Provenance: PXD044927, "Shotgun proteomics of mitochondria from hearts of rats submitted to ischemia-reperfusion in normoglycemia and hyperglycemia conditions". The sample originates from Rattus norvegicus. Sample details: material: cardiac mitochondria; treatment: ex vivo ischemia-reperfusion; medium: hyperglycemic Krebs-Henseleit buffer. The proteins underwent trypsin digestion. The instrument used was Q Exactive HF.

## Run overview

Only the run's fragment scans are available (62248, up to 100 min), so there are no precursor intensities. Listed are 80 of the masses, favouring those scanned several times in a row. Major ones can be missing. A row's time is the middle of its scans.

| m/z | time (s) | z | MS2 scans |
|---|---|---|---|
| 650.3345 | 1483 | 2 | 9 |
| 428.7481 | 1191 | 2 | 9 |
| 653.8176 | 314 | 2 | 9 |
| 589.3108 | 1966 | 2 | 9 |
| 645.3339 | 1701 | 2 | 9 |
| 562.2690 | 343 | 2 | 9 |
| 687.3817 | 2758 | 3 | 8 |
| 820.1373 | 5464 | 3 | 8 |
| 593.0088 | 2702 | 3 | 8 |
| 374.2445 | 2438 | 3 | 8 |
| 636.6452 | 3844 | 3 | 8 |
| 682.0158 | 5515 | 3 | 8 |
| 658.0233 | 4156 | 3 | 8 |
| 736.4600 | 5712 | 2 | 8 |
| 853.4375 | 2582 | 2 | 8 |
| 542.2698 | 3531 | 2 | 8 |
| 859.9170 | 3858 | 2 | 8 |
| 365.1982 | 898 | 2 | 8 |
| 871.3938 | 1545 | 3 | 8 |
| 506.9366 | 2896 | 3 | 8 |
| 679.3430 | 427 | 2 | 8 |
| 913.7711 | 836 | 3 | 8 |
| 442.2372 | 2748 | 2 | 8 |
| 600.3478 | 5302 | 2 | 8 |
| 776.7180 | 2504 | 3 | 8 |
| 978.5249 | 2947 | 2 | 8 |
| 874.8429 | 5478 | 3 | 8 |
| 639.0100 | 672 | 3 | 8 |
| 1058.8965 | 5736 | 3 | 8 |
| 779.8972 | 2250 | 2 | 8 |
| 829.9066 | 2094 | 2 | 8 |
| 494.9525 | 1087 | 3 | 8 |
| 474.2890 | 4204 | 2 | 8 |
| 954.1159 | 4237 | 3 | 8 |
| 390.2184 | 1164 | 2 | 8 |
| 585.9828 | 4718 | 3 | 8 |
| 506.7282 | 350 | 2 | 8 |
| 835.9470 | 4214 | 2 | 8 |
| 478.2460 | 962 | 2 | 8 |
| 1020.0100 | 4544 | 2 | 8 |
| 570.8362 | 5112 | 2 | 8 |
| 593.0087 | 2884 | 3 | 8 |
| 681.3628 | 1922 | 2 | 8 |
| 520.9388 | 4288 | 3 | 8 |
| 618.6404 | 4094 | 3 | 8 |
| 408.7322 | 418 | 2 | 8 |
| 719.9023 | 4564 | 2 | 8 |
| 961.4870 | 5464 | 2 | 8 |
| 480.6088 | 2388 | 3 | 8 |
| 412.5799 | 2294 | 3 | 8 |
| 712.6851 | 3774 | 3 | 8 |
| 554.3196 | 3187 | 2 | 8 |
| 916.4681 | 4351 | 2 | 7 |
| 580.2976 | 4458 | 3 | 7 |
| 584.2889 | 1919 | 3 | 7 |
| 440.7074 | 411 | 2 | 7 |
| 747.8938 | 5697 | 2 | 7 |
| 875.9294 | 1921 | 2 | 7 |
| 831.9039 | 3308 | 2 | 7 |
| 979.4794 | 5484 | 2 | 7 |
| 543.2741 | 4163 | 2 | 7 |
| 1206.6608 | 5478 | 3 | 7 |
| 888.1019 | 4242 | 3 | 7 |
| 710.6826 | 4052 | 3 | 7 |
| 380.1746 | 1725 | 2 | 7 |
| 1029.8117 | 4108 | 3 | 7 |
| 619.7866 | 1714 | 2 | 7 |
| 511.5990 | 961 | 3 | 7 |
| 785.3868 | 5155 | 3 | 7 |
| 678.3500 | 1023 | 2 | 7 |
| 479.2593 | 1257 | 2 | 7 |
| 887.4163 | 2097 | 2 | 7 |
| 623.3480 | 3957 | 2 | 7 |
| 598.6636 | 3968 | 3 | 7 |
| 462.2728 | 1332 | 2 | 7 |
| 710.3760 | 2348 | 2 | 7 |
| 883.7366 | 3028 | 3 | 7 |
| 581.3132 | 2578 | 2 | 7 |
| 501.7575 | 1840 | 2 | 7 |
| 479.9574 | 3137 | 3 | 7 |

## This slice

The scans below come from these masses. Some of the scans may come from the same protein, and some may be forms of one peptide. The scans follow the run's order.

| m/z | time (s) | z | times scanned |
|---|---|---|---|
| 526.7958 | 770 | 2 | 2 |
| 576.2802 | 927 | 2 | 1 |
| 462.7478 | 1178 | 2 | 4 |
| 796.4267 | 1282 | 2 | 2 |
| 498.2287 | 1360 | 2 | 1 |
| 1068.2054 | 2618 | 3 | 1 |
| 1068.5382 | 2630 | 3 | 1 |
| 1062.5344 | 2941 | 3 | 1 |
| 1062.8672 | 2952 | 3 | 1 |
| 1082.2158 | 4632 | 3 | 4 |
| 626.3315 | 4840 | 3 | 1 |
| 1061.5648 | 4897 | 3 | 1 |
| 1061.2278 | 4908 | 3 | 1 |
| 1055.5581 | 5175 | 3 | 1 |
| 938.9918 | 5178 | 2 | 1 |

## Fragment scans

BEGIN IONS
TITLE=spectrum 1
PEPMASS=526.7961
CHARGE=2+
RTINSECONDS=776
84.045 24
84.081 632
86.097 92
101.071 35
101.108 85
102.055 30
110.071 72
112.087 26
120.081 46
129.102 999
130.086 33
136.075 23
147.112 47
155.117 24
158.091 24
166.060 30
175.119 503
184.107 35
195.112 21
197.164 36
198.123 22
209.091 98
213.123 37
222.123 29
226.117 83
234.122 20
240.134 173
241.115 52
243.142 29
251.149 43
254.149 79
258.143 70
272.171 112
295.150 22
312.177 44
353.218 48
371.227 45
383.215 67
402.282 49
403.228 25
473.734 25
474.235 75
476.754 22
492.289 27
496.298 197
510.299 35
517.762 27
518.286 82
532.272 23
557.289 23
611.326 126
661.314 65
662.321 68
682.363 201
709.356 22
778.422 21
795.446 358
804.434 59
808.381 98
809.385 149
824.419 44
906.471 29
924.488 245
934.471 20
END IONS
Proposed sequence: KELADIAHR 0.99
From: Fructose-bisphosphate aldolase A (Aldoa, P05065)
Annotation:
84.045,Imm-E-H2O
84.081,Imm-K-NH3
86.097,Imm-L/I
101.108,a1+
102.055,Imm-E
110.071,Imm-H
112.087,Imm-R-NH3
158.091,y1-NH3+
175.119,y1+
213.123,b4-NH3++
240.134,b2-H2O+
241.115,b2-NH3+
258.143,b2+
295.150,y2-NH3+
312.177,y2+
353.218,b3-H2O+
371.227,b3+
383.215,y3+
496.298,y4+
518.286,parent-NH3++
557.289,b5+
611.326,y5+
682.363,y6+
778.422,y7-NH3+
795.446,y7+
906.471,y8-H2O+
924.488,y8+
Probably mixed in: NKFEEVER, 2+, precursor 525.76. Ions: y3+ 403.228, y4+ 532.272, y5+ 661.314, y6+ 808.381

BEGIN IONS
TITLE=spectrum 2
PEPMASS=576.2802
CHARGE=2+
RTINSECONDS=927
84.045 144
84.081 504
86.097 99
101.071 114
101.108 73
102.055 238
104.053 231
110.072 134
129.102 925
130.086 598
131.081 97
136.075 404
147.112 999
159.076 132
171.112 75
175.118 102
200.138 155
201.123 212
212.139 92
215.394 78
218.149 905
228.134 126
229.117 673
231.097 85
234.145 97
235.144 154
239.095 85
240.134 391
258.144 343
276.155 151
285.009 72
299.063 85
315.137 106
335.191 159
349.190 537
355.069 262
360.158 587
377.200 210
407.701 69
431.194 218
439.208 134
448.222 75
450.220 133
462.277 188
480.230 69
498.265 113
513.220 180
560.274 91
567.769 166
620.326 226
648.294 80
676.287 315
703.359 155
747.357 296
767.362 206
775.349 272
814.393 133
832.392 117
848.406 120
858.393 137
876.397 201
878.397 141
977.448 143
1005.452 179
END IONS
Proposed sequence: RC(nem)QYVTEK 0.98
From: Fructose-bisphosphate aldolase A (Aldoa, P05065)
Annotation:
84.045,Imm-E-H2O
84.081,Imm-K-NH3
101.071,Imm-Q
101.108,Imm-K
102.055,Imm-E
129.102,y1-H2O+
130.086,y1-NH3+
136.075,Imm-Y
147.112,y1+
258.144,y2-H2O+
276.155,y2+
377.200,y3+
513.220,b3+
567.769,parent-NH3++
676.287,b4+
747.357,a5+
775.349,b5+
848.406,a6+
858.393,b6-H2O+
876.397,b6+
977.448,y7-H2O+
1005.452,b7+
Probably mixed in: GTVQM(ox)GLDTSK, 2+, precursor 576.78. Ions: b2+ 159.076, y2+ 234.145, y3+ 335.191, y4+ 450.220, y6+ 620.326, y7+ 767.362

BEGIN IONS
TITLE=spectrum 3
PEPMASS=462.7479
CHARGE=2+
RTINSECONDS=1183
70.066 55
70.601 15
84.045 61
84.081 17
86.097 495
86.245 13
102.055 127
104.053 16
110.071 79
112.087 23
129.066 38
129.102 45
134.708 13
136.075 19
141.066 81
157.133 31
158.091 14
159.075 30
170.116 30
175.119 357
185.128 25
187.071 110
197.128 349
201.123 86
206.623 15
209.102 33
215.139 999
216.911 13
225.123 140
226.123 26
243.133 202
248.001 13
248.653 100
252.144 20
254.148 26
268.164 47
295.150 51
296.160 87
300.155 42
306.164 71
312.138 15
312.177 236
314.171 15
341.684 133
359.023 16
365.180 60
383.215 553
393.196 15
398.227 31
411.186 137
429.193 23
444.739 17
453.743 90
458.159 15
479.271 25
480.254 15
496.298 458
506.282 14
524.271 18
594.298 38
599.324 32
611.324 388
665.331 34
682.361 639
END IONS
Compared with scan 1, this peptide measures about 128.10 Da lighter. Recurring here: that scan's y1+, y2+, y3+, y4+, y5+ and y6+. Shifted by that mass: scan 1's b3+ to 243.133 (b2+ here), b5+ to 429.193 (b4+ here).
Proposed sequence: ELADIAHR 0.99
From: Fructose-bisphosphate aldolase A (Aldoa, P05065)
Annotation:
84.045,Imm-E-H2O
86.097,Imm-L/I
102.055,a1+
110.071,Imm-H
112.087,Imm-R-NH3
157.133,internal LA-CO
158.091,y1-NH3+
159.075,internal AD-CO
175.119,y1+
185.128,internal LA
187.071,internal AD
209.102,internal AH
215.139,a2+
225.123,b2-H2O+
243.133,b2+
248.653,y4++
295.150,y2-NH3+
296.160,b3-H2O+
300.155,internal LAD
306.164,y5++
312.177,y2+
314.171,b3+
341.684,y6++
383.215,y3+
398.227,y7++
411.186,b4-H2O+
429.193,b4+
453.743,parent-H2O++
479.271,y4-NH3+
496.298,y4+
524.271,b5-H2O+
594.298,y5-NH3+
611.324,y5+
665.331,y6-NH3+
682.361,y6+

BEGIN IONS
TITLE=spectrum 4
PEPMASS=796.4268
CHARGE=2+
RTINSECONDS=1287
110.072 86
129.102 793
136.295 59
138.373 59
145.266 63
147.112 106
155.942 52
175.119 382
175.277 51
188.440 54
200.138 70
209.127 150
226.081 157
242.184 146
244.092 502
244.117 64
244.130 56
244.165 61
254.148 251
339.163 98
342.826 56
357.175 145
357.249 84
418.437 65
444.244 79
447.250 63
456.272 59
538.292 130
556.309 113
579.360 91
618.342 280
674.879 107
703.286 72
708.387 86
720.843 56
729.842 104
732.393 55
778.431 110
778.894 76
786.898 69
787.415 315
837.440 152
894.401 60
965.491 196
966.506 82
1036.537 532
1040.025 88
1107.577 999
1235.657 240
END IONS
Proposed sequence: ENLKAAQEEYIKR 0.99
From: Fructose-bisphosphate aldolase A (Aldoa, P05065)
Annotation:
175.119,y1+
200.138,internal KA
226.081,b2-H2O+
242.184,internal LK
244.092,b2+
339.163,b3-H2O+
357.175,b3+
538.292,b5-H2O+
556.309,b5+
579.360,y4+
618.342,y10++
674.879,y11++
787.415,parent-H2O++
837.440,y6+
965.491,y7+
1036.537,y8+
1107.577,y9+
1235.657,y10+

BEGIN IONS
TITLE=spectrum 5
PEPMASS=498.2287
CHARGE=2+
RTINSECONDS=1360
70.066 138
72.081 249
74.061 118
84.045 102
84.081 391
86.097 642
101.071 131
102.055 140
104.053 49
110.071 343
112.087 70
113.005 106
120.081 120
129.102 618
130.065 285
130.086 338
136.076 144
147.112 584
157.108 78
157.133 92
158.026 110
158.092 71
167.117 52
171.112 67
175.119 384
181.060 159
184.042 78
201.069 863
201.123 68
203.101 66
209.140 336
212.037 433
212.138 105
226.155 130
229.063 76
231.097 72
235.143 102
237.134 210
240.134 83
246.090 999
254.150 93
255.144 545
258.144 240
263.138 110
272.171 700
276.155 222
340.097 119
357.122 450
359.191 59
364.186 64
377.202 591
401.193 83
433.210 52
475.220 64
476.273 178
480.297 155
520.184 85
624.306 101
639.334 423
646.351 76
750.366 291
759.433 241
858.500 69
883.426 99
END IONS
Against scan 2, the neutral mass is about 156.10 Da lighter. The peaks in common include that scan's y1+, y2+ and y3+. Moved by the same mass: scan 2's b3+ to 357.122 (b2+ here), b4+ to 520.184 (b3+ here).
Proposed sequence: C(nem)QYVTEK 0.99
From: Fructose-bisphosphate aldolase A (Aldoa, P05065)
Annotation:
72.081,Imm-V
74.061,Imm-T
84.045,Imm-E-H2O
84.081,Imm-K-NH3
101.071,Imm-Q
102.055,Imm-E
129.102,y1-H2O+
130.086,y1-NH3+
136.076,Imm-Y
147.112,y1+
201.069,a1+
258.144,y2-H2O+
276.155,y2+
340.097,b2-NH3+
357.122,b2+
359.191,y3-H2O+
364.186,internal YVT
377.202,y3+
476.273,y4+
520.184,b3+
639.334,y5+
750.366,y6-NH3+

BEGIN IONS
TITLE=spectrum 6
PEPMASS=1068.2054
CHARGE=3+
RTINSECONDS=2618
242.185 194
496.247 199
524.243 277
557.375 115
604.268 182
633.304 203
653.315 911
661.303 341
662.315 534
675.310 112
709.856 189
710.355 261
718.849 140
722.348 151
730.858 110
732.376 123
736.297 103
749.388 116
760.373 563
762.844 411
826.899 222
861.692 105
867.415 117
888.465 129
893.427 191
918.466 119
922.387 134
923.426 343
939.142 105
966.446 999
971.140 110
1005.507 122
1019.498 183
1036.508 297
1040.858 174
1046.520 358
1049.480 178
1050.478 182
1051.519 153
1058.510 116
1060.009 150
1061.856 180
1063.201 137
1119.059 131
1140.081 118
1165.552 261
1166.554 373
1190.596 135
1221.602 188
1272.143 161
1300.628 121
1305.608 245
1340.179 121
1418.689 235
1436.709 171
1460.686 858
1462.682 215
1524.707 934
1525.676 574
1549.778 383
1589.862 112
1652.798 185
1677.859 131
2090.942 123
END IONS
Proposed sequence: ALSDHHVYLEGTLLKPNM(ox)VTPGHAC(nem)TQK isolated at M+1 0.98
From: Fructose-bisphosphate aldolase A (Aldoa, P05065)
Annotation:
242.185,internal LK
496.247,a5+
524.243,b5+
604.268,y4+
633.304,a6+
653.315,b12-H2O++
661.303,b6+
662.315,b12++
675.310,y5+
709.856,b13-H2O++
710.355,b13-H2O++ 13C
718.849,b13++
732.376,a7+
760.373,b7+
762.844,y13++
826.899,y14++
923.426,b8+
966.446,y8+
1036.508,b9+
1046.520,parent-CH4SO+++
1049.480,y9-H2O+
1050.478,y9-NH3+
1061.856,parent-H2O+++
1140.081,y20++
1165.552,b10+
1166.554,y10+
1221.602,y21++
1305.608,b12-H2O+
1418.689,b13-H2O+
1436.709,b13+
1460.686,y13-CH4SO+
1524.707,y13+
1549.778,b14+
1652.798,y14+
1677.859,b15+

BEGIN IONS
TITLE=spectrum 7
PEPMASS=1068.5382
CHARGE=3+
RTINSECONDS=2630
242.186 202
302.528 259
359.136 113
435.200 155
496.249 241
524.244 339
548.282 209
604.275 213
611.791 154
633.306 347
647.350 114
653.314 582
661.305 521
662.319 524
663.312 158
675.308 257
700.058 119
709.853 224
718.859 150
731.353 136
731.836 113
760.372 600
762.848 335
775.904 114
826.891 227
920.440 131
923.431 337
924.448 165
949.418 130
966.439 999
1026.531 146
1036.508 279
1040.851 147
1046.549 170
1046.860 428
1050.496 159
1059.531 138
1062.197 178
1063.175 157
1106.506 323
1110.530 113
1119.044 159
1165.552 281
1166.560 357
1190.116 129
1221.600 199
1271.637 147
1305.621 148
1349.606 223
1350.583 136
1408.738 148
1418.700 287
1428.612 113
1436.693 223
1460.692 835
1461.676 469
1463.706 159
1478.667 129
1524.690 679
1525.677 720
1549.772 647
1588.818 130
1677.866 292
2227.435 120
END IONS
Proposed sequence: ALSDHHVYLEGTLLKPNM(ox)VTPGHAC(nem)TQK isolated at M+2 0.98
From: Fructose-bisphosphate aldolase A (Aldoa, P05065)
Annotation:
242.186,internal LK
359.136,internal PNM(ox)
435.200,y7++
496.249,a5+
524.244,b5+
604.275,y4+
611.791,b11++
633.306,a6+
653.314,b12-H2O++
661.305,b6+
662.319,b12++
675.308,y5+
709.853,b13-H2O++
718.859,b13++
760.372,b7+
762.848,y13++
826.891,y14++
923.431,b8+
949.418,y8-NH3+
966.439,y8+
1036.508,b9+
1059.531,b19-NH3++
1062.197,parent-NH3+++
1165.552,b10+
1166.560,y10+
1221.600,y21++
1305.621,b12-H2O+
1418.700,b13-H2O+
1436.693,b13+
1460.692,y13-CH4SO+
1524.690,y13+
1549.772,b14+
1677.866,b15+

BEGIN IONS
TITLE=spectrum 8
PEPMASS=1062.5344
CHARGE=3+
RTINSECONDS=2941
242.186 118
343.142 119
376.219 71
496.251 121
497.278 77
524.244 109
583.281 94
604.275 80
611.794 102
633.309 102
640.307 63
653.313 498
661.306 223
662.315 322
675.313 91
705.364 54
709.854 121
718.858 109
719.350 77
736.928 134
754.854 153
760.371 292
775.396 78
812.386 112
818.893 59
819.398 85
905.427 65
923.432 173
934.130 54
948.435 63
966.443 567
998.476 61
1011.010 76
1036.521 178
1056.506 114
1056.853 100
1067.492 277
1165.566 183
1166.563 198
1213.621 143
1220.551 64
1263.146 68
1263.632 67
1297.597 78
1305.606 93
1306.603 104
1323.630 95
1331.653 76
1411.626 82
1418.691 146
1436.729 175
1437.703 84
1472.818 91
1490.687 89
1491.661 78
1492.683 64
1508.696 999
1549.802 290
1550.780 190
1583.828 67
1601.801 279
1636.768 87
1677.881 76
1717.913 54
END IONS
Proposed sequence: ALSDHHVYLEGTLLKPNMVTPGHAC(nem)TQK 0.99
From: Fructose-bisphosphate aldolase A (Aldoa, P05065)
Annotation:
242.186,internal LK
343.142,internal PNM
376.219,y3+
496.251,a5+
524.244,b5+
583.281,b10++
604.275,y4+
611.794,b11++
633.309,a6+
640.307,y11-H2O++
653.313,b12-H2O++
661.306,b6+
662.315,b12++
675.313,y5+
709.854,b13-H2O++
718.858,b13++
754.854,y13++
760.371,b7+
775.396,b14++
812.386,y6+
818.893,y14++
819.398,y14++ 13C
905.427,b8-H2O+
923.432,b8+
948.435,y8-H2O+
966.443,y8+
1011.010,y18++
1036.521,b9+
1056.853,parent-NH3+++
1067.492,y9+
1165.566,b10+
1166.563,y10+
1213.621,y21++
1263.146,y22++
1297.597,y11+
1305.606,b12-H2O+
1306.603,b12-H2O+ 13C
1323.630,b12+
1331.653,y23++
1411.626,y12+
1418.691,b13-H2O+
1436.729,b13+
1490.687,y13-H2O+
1491.661,y13-NH3+
1508.696,y13+
1549.802,b14+
1636.768,y14+
1677.881,b15+

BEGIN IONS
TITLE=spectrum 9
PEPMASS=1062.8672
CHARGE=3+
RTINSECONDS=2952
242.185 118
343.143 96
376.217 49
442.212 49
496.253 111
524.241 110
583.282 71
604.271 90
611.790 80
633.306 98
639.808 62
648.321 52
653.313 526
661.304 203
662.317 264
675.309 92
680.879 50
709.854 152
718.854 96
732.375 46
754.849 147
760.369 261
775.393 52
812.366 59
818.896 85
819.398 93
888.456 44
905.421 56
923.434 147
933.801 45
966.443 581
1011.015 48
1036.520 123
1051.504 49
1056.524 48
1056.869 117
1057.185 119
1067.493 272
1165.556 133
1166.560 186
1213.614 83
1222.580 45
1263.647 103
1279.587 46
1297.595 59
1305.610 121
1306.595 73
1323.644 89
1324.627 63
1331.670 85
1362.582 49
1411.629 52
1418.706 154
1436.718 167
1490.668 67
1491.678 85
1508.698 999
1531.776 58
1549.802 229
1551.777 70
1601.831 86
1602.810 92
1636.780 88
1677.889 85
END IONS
Proposed sequence: ALSDHHVYLEGTLLKPNMVTPGHAC(nem)TQK isolated at M+1 0.99
From: Fructose-bisphosphate aldolase A (Aldoa, P05065)
Annotation:
242.185,internal LK
343.143,internal PNM
376.217,y3+
442.212,internal PNMV
524.241,b5+
583.282,b10++
604.271,y4+
611.790,b11++
633.306,a6+
653.313,b12-H2O++
661.304,b6+
662.317,b12++
675.309,y5+
709.854,b13-H2O++
718.854,b13++
732.375,a7+
754.849,y13++
760.369,b7+
775.393,b14++
812.366,y6+
818.896,y14++
819.398,y14++ 13C
905.421,b8-H2O+
923.434,b8+
966.443,y8+
1011.015,y18++
1036.520,b9+
1056.524,parent-H2O+++
1056.869,parent-NH3+++
1067.493,y9+
1165.556,b10+
1166.560,y10+
1213.614,y21++
1222.580,b11+
1279.587,y11-H2O+
1297.595,y11+
1305.610,b12-H2O+
1323.644,b12+
1331.670,y23++
1411.629,y12+
1418.706,b13-H2O+
1436.718,b13+
1490.668,y13-H2O+
1491.678,y13-NH3+
1508.698,y13+
1531.776,b14-H2O+
1549.802,b14+
1636.780,y14+
1677.889,b15+

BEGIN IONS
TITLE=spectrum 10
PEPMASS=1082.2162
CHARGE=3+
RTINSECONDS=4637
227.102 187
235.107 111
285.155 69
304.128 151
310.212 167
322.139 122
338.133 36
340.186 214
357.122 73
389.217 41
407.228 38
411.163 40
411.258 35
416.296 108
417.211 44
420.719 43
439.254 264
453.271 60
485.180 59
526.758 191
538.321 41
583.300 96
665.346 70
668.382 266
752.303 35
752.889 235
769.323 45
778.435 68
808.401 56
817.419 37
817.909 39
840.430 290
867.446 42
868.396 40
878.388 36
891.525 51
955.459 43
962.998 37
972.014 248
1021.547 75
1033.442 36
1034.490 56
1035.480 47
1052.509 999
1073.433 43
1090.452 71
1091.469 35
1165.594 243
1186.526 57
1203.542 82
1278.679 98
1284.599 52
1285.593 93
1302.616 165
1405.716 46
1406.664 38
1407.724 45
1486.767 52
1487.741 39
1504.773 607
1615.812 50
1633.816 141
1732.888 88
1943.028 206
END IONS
Proposed sequence: YASIC(nem)QQNGIVPIVEPEILPDGDHDLKR 0.99
From: Fructose-bisphosphate aldolase A (Aldoa, P05065) (or a close relative)
Annotation:
227.102,internal EP
235.107,b2+
285.155,internal NGI
304.128,b3-H2O+
310.212,internal IVP
322.139,b3+
340.186,internal PEI
357.122,internal C(nem)Q
416.296,y3+
417.211,b4-H2O+
420.719,y7++
439.254,internal PIVE
453.271,internal PEIL
485.180,internal C(nem)QQ
526.758,y9++
583.300,y10++
665.346,internal PIVEPE
668.382,y5+
752.889,y13++
808.401,y14-H2O++
817.419,y14++
840.430,y7+
955.459,y8+
972.014,y17++
1021.547,y18++
1033.442,b8+
1034.490,y9-H2O+
1035.480,y9-NH3+
1052.509,y9+
1073.433,b9-NH3+
1090.452,b9+
1165.594,y10+
1186.526,b10-NH3+
1203.542,b10+
1278.679,y11+
1284.599,b11-H2O+
1285.593,b11-NH3+
1302.616,b11+
1405.716,y24++
1406.664,b25-NH3++
1407.724,y12+
1486.767,y13-H2O+
1487.741,y13-NH3+
1504.773,y13+
1615.812,y14-H2O+
1633.816,y14+
1732.888,y15+
1943.028,y17+

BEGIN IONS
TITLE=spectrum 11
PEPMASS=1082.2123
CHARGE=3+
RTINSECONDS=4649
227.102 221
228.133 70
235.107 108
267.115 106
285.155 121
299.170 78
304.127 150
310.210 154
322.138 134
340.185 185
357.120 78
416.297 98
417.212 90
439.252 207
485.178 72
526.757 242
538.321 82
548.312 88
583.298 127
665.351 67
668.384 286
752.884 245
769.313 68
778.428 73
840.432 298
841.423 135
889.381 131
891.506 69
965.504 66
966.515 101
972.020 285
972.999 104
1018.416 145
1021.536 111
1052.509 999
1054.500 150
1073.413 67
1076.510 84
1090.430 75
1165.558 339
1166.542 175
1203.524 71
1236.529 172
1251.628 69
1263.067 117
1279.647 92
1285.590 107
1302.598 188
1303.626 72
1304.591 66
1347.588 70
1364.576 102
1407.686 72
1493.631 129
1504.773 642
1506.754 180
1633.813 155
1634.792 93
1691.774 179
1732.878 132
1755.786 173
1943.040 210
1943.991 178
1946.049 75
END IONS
Same precursor as scan 10 and at about the same time. Recurring here: that scan's y10++, y13+, y13++, y14+, y15+, y17+, y17++ and y18++.
Proposed sequence: YASIC(nem)QQNGIVPIVEPEILPDGDHDLKR 0.90
From: Fructose-bisphosphate aldolase A (Aldoa, P05065) (or a close relative)
Annotation:
227.102,internal EP
235.107,b2+
285.155,internal NGI
304.127,b3-H2O+
310.210,internal IVP
322.138,b3+
340.185,internal PEI
357.120,internal C(nem)Q
416.297,y3+
417.212,b4-H2O+
439.252,internal PIVE
485.178,internal C(nem)QQ
526.757,y9++
583.298,y10++
665.351,internal PIVEPE
668.384,y5+
752.884,y13++
840.432,y7+
972.020,y17++
1021.536,y18++
1052.509,y9+
1203.524,b10+
1285.590,b11-NH3+
1302.598,b11+
1504.773,y13+
1633.813,y14+
1732.878,y15+
1943.040,y17+

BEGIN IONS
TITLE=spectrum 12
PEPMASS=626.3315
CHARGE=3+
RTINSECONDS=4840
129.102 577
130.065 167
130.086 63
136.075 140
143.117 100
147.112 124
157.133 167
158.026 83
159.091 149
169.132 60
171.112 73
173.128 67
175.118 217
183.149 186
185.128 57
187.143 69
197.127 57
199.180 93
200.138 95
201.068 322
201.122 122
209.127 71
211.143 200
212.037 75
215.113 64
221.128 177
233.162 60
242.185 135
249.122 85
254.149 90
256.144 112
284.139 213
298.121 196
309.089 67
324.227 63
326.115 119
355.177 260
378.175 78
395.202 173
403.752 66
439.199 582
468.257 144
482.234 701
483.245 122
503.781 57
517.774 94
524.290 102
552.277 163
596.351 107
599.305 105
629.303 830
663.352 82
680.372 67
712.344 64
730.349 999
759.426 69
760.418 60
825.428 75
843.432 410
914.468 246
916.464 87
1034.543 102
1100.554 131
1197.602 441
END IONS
Proposed sequence: C(nem)PLLKPWALTFSYGR 0.99
From: Fructose-bisphosphate aldolase A (Aldoa, P05065)
Annotation:
136.075,Imm-Y
157.133,internal AL-CO
159.091,Imm-W
175.118,y1+
183.149,internal PL-CO
185.128,internal AL
201.068,a1+
211.143,internal PL
215.113,y2-NH3+
221.128,internal TF-CO
242.185,internal LK
249.122,internal TF
256.144,internal PW-CO
284.139,internal PW
298.121,a2+
324.227,internal PLL
326.115,b2+
355.177,internal PWA
378.175,y3-NH3+
395.202,y3+
439.199,b3+
468.257,internal PWAL
482.234,y4+
517.774,b8++
524.290,a4+
552.277,b4+
599.305,y10++
629.303,y5+
663.352,y11++
680.372,b5+
712.344,y6-H2O+
730.349,y6+
759.426,b6-H2O+
825.428,y7-H2O+
843.432,y7+
914.468,y8+
1034.543,b8+
1100.554,y9+
1197.602,y10+

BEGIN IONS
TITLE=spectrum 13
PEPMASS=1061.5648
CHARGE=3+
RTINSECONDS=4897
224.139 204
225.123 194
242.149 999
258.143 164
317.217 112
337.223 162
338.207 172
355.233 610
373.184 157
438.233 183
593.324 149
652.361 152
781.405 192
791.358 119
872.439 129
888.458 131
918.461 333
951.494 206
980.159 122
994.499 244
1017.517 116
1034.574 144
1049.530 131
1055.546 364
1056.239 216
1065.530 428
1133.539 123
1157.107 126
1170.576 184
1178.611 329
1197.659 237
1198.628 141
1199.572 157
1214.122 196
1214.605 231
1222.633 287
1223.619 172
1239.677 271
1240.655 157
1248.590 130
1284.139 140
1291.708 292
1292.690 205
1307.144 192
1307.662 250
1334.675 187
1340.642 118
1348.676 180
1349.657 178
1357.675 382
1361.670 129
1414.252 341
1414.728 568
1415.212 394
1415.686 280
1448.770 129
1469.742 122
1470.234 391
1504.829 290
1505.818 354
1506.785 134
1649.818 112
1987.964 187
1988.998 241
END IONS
Proposed sequence: QLLLTADDRVNPC(nem)IGGVILFHETLYQK isolated at M+1 0.95
From: Fructose-bisphosphate aldolase A (Aldoa, P05065)
Annotation:
224.139,b2-H2O+
225.123,b2-NH3+
242.149,b2+
258.143,y2-NH3+
337.223,b3-H2O+
338.207,b3-NH3+
355.233,b3+
438.233,y3+
652.361,y5+
781.405,y6+
918.461,y7+
1055.546,parent-NH3+++
1065.530,y8+
1178.611,y9+
1214.122,y20++
1222.633,b11-NH3+
1239.677,b11+
1291.708,y10+
1307.144,y22++
1307.662,b23-NH3++
1348.676,y23-H2O++
1357.675,y23++
1504.829,y13+

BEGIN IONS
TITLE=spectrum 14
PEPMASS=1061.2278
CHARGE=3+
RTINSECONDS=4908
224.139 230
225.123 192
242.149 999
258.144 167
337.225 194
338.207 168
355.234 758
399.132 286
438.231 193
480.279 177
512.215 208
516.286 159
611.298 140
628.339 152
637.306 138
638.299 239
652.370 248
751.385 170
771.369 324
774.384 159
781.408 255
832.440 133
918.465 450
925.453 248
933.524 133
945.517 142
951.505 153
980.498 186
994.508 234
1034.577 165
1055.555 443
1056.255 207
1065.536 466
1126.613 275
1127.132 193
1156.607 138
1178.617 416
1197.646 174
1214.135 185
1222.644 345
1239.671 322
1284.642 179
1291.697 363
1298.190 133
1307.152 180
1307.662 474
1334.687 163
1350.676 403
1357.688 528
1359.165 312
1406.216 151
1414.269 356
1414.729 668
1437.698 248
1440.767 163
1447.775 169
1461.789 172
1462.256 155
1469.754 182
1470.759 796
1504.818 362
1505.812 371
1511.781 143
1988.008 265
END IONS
Proposed sequence: QLLLTADDRVNPC(nem)IGGVILFHETLYQK 0.99
From: Fructose-bisphosphate aldolase A (Aldoa, P05065)
Annotation:
224.139,b2-H2O+
225.123,b2-NH3+
242.149,b2+
258.144,y2-NH3+
337.225,b3-H2O+
338.207,b3-NH3+
355.234,b3+
438.231,y3+
652.370,y5+
774.384,b13-NH3++
781.408,y6+
918.465,y7+
1055.555,parent-NH3+++
1065.536,y8+
1156.607,y19++
1178.617,y9+
1214.135,y20++
1222.644,b11-NH3+
1239.671,b11+
1291.697,y10+
1307.152,y22++
1307.662,b23-NH3++
1357.688,y23++
1447.775,y12+
1461.789,y25-H2O++
1462.256,y25-NH3++
1470.759,y25++
1504.818,y13+
1505.812,y13+ 13C

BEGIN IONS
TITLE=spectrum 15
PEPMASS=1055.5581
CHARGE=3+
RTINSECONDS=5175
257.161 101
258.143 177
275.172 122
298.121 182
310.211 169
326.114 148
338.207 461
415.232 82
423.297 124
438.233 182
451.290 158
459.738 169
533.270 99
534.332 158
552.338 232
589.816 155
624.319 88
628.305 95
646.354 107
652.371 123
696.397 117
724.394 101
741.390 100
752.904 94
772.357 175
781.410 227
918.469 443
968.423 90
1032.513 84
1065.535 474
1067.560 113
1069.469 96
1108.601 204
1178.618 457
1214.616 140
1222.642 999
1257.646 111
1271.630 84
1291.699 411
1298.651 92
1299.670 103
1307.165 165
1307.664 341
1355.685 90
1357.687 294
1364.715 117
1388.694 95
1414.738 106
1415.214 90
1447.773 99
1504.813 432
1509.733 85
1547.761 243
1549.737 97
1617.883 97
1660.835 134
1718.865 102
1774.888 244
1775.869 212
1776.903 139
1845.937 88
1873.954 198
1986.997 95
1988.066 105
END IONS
Compared with scan 14, this peptide measures about 17.01 Da lighter. Recurring here: scan 14's y7+, y8+, y9+, y10+, y12+, y13+, y22++ and y23++. Shifted by that mass: scan 14's b11+ to 1222.642.
Proposed sequence: (pyro)-QLLLTADDRVNPC(nem)IGGVILFHETLYQK 0.99
From: Fructose-bisphosphate aldolase A (Aldoa, P05065)
Annotation:
257.161,y2-H2O+
258.143,y2-NH3+
275.172,y2+
298.121,internal PC(nem)-CO
310.211,a3+
326.114,internal PC(nem)
338.207,b3+
423.297,a4+
438.233,y3+
451.290,b4+
459.738,y7++
533.270,y8++
534.332,b5-H2O+
552.338,b5+
589.816,y9++
646.354,y10++
652.371,y5+
724.394,y12++
752.904,y13++
781.410,y6+
918.469,y7+
1065.535,y8+
1108.601,b10+
1178.618,y9+
1222.642,b11+
1271.630,y21++
1291.699,y10+
1298.651,b23-H2O++
1307.165,y22++
1307.664,b23++
1355.685,b24-NH3++
1357.687,y23++
1447.773,y12+
1504.813,y13+
1547.761,b13+
1617.883,y14+
1660.835,b14+
1774.888,b16+
1845.937,y15+
1873.954,b17+
1986.997,b18+

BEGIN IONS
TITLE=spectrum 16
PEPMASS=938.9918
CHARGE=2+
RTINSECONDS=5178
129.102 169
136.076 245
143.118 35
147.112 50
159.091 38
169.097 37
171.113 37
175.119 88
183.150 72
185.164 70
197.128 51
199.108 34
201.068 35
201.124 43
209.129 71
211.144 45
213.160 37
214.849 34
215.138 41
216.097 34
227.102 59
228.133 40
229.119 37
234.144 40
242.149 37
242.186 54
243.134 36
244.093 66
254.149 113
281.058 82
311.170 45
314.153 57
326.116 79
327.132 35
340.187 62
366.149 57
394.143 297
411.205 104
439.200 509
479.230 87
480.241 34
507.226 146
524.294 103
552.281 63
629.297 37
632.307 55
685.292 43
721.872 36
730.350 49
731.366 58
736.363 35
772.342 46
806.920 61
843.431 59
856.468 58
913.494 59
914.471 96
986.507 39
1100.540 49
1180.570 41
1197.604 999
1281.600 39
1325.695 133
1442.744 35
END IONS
The same neutral mass as scan 12, at another charge, but 6 min later. The peaks in common include scan 12's b4+, y1+, y5+, y6+, y7+, y8+, y9+ and y10+.
Proposed sequence: C(nem)PLLKPWALTFSYGR 0.99
From: Fructose-bisphosphate aldolase A (Aldoa, P05065)
Annotation:
136.076,Imm-Y
159.091,Imm-W
175.119,y1+
183.150,internal PL-CO
197.128,internal LT-H2O
201.068,a1+
211.144,internal PL
215.138,internal LT
242.186,internal LK
326.116,b2+
411.205,a3+
439.200,b3+
552.281,b4+
629.297,y5+
730.350,y6+
843.431,y7+
914.471,y8+
1100.540,y9+
1180.570,y10-NH3+
1197.604,y10+
1325.695,y11+

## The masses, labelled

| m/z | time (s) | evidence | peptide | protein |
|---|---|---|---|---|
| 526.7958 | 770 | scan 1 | KELADIAHR | Aldoa |
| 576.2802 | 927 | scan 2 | RC(nem)QYVTEK | Aldoa |
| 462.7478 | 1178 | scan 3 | ELADIAHR | Aldoa |
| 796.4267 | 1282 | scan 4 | ENLKAAQEEYIKR | Aldoa |
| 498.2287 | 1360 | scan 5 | C(nem)QYVTEK | Aldoa |
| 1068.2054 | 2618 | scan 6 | ALSDHHVYLEGTLLKPNM(ox)VTPGHAC(nem)TQK isolated at M+1 | Aldoa |
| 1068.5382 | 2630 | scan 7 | ALSDHHVYLEGTLLKPNM(ox)VTPGHAC(nem)TQK isolated at M+2 | Aldoa |
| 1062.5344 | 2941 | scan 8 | ALSDHHVYLEGTLLKPNMVTPGHAC(nem)TQK | Aldoa |
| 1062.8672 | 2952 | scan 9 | ALSDHHVYLEGTLLKPNMVTPGHAC(nem)TQK isolated at M+1 | Aldoa |
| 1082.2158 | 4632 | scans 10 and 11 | YASIC(nem)QQNGIVPIVEPEILPDGDHDLKR | Aldoa (or a close relative) |
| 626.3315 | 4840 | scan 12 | C(nem)PLLKPWALTFSYGR | Aldoa |
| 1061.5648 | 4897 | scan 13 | QLLLTADDRVNPC(nem)IGGVILFHETLYQK isolated at M+1 | Aldoa |
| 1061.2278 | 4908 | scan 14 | QLLLTADDRVNPC(nem)IGGVILFHETLYQK | Aldoa |
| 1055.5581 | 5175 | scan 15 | (pyro)-QLLLTADDRVNPC(nem)IGGVILFHETLYQK | Aldoa |
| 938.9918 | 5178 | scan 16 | C(nem)PLLKPWALTFSYGR | Aldoa |

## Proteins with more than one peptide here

- Scans 1, 2, 3, 4, 5, 6, 7, 8, 9, 10, 11, 12, 13, 14, 15 and 16: 9 peptides of Fructose-bisphosphate aldolase A (Aldoa, P05065). These scans cover residues 14-22, 61-87, 174-208, 216-243, 290-304 and 319-331 of its 364 residues. 1 of the peptides could also come from a close relative.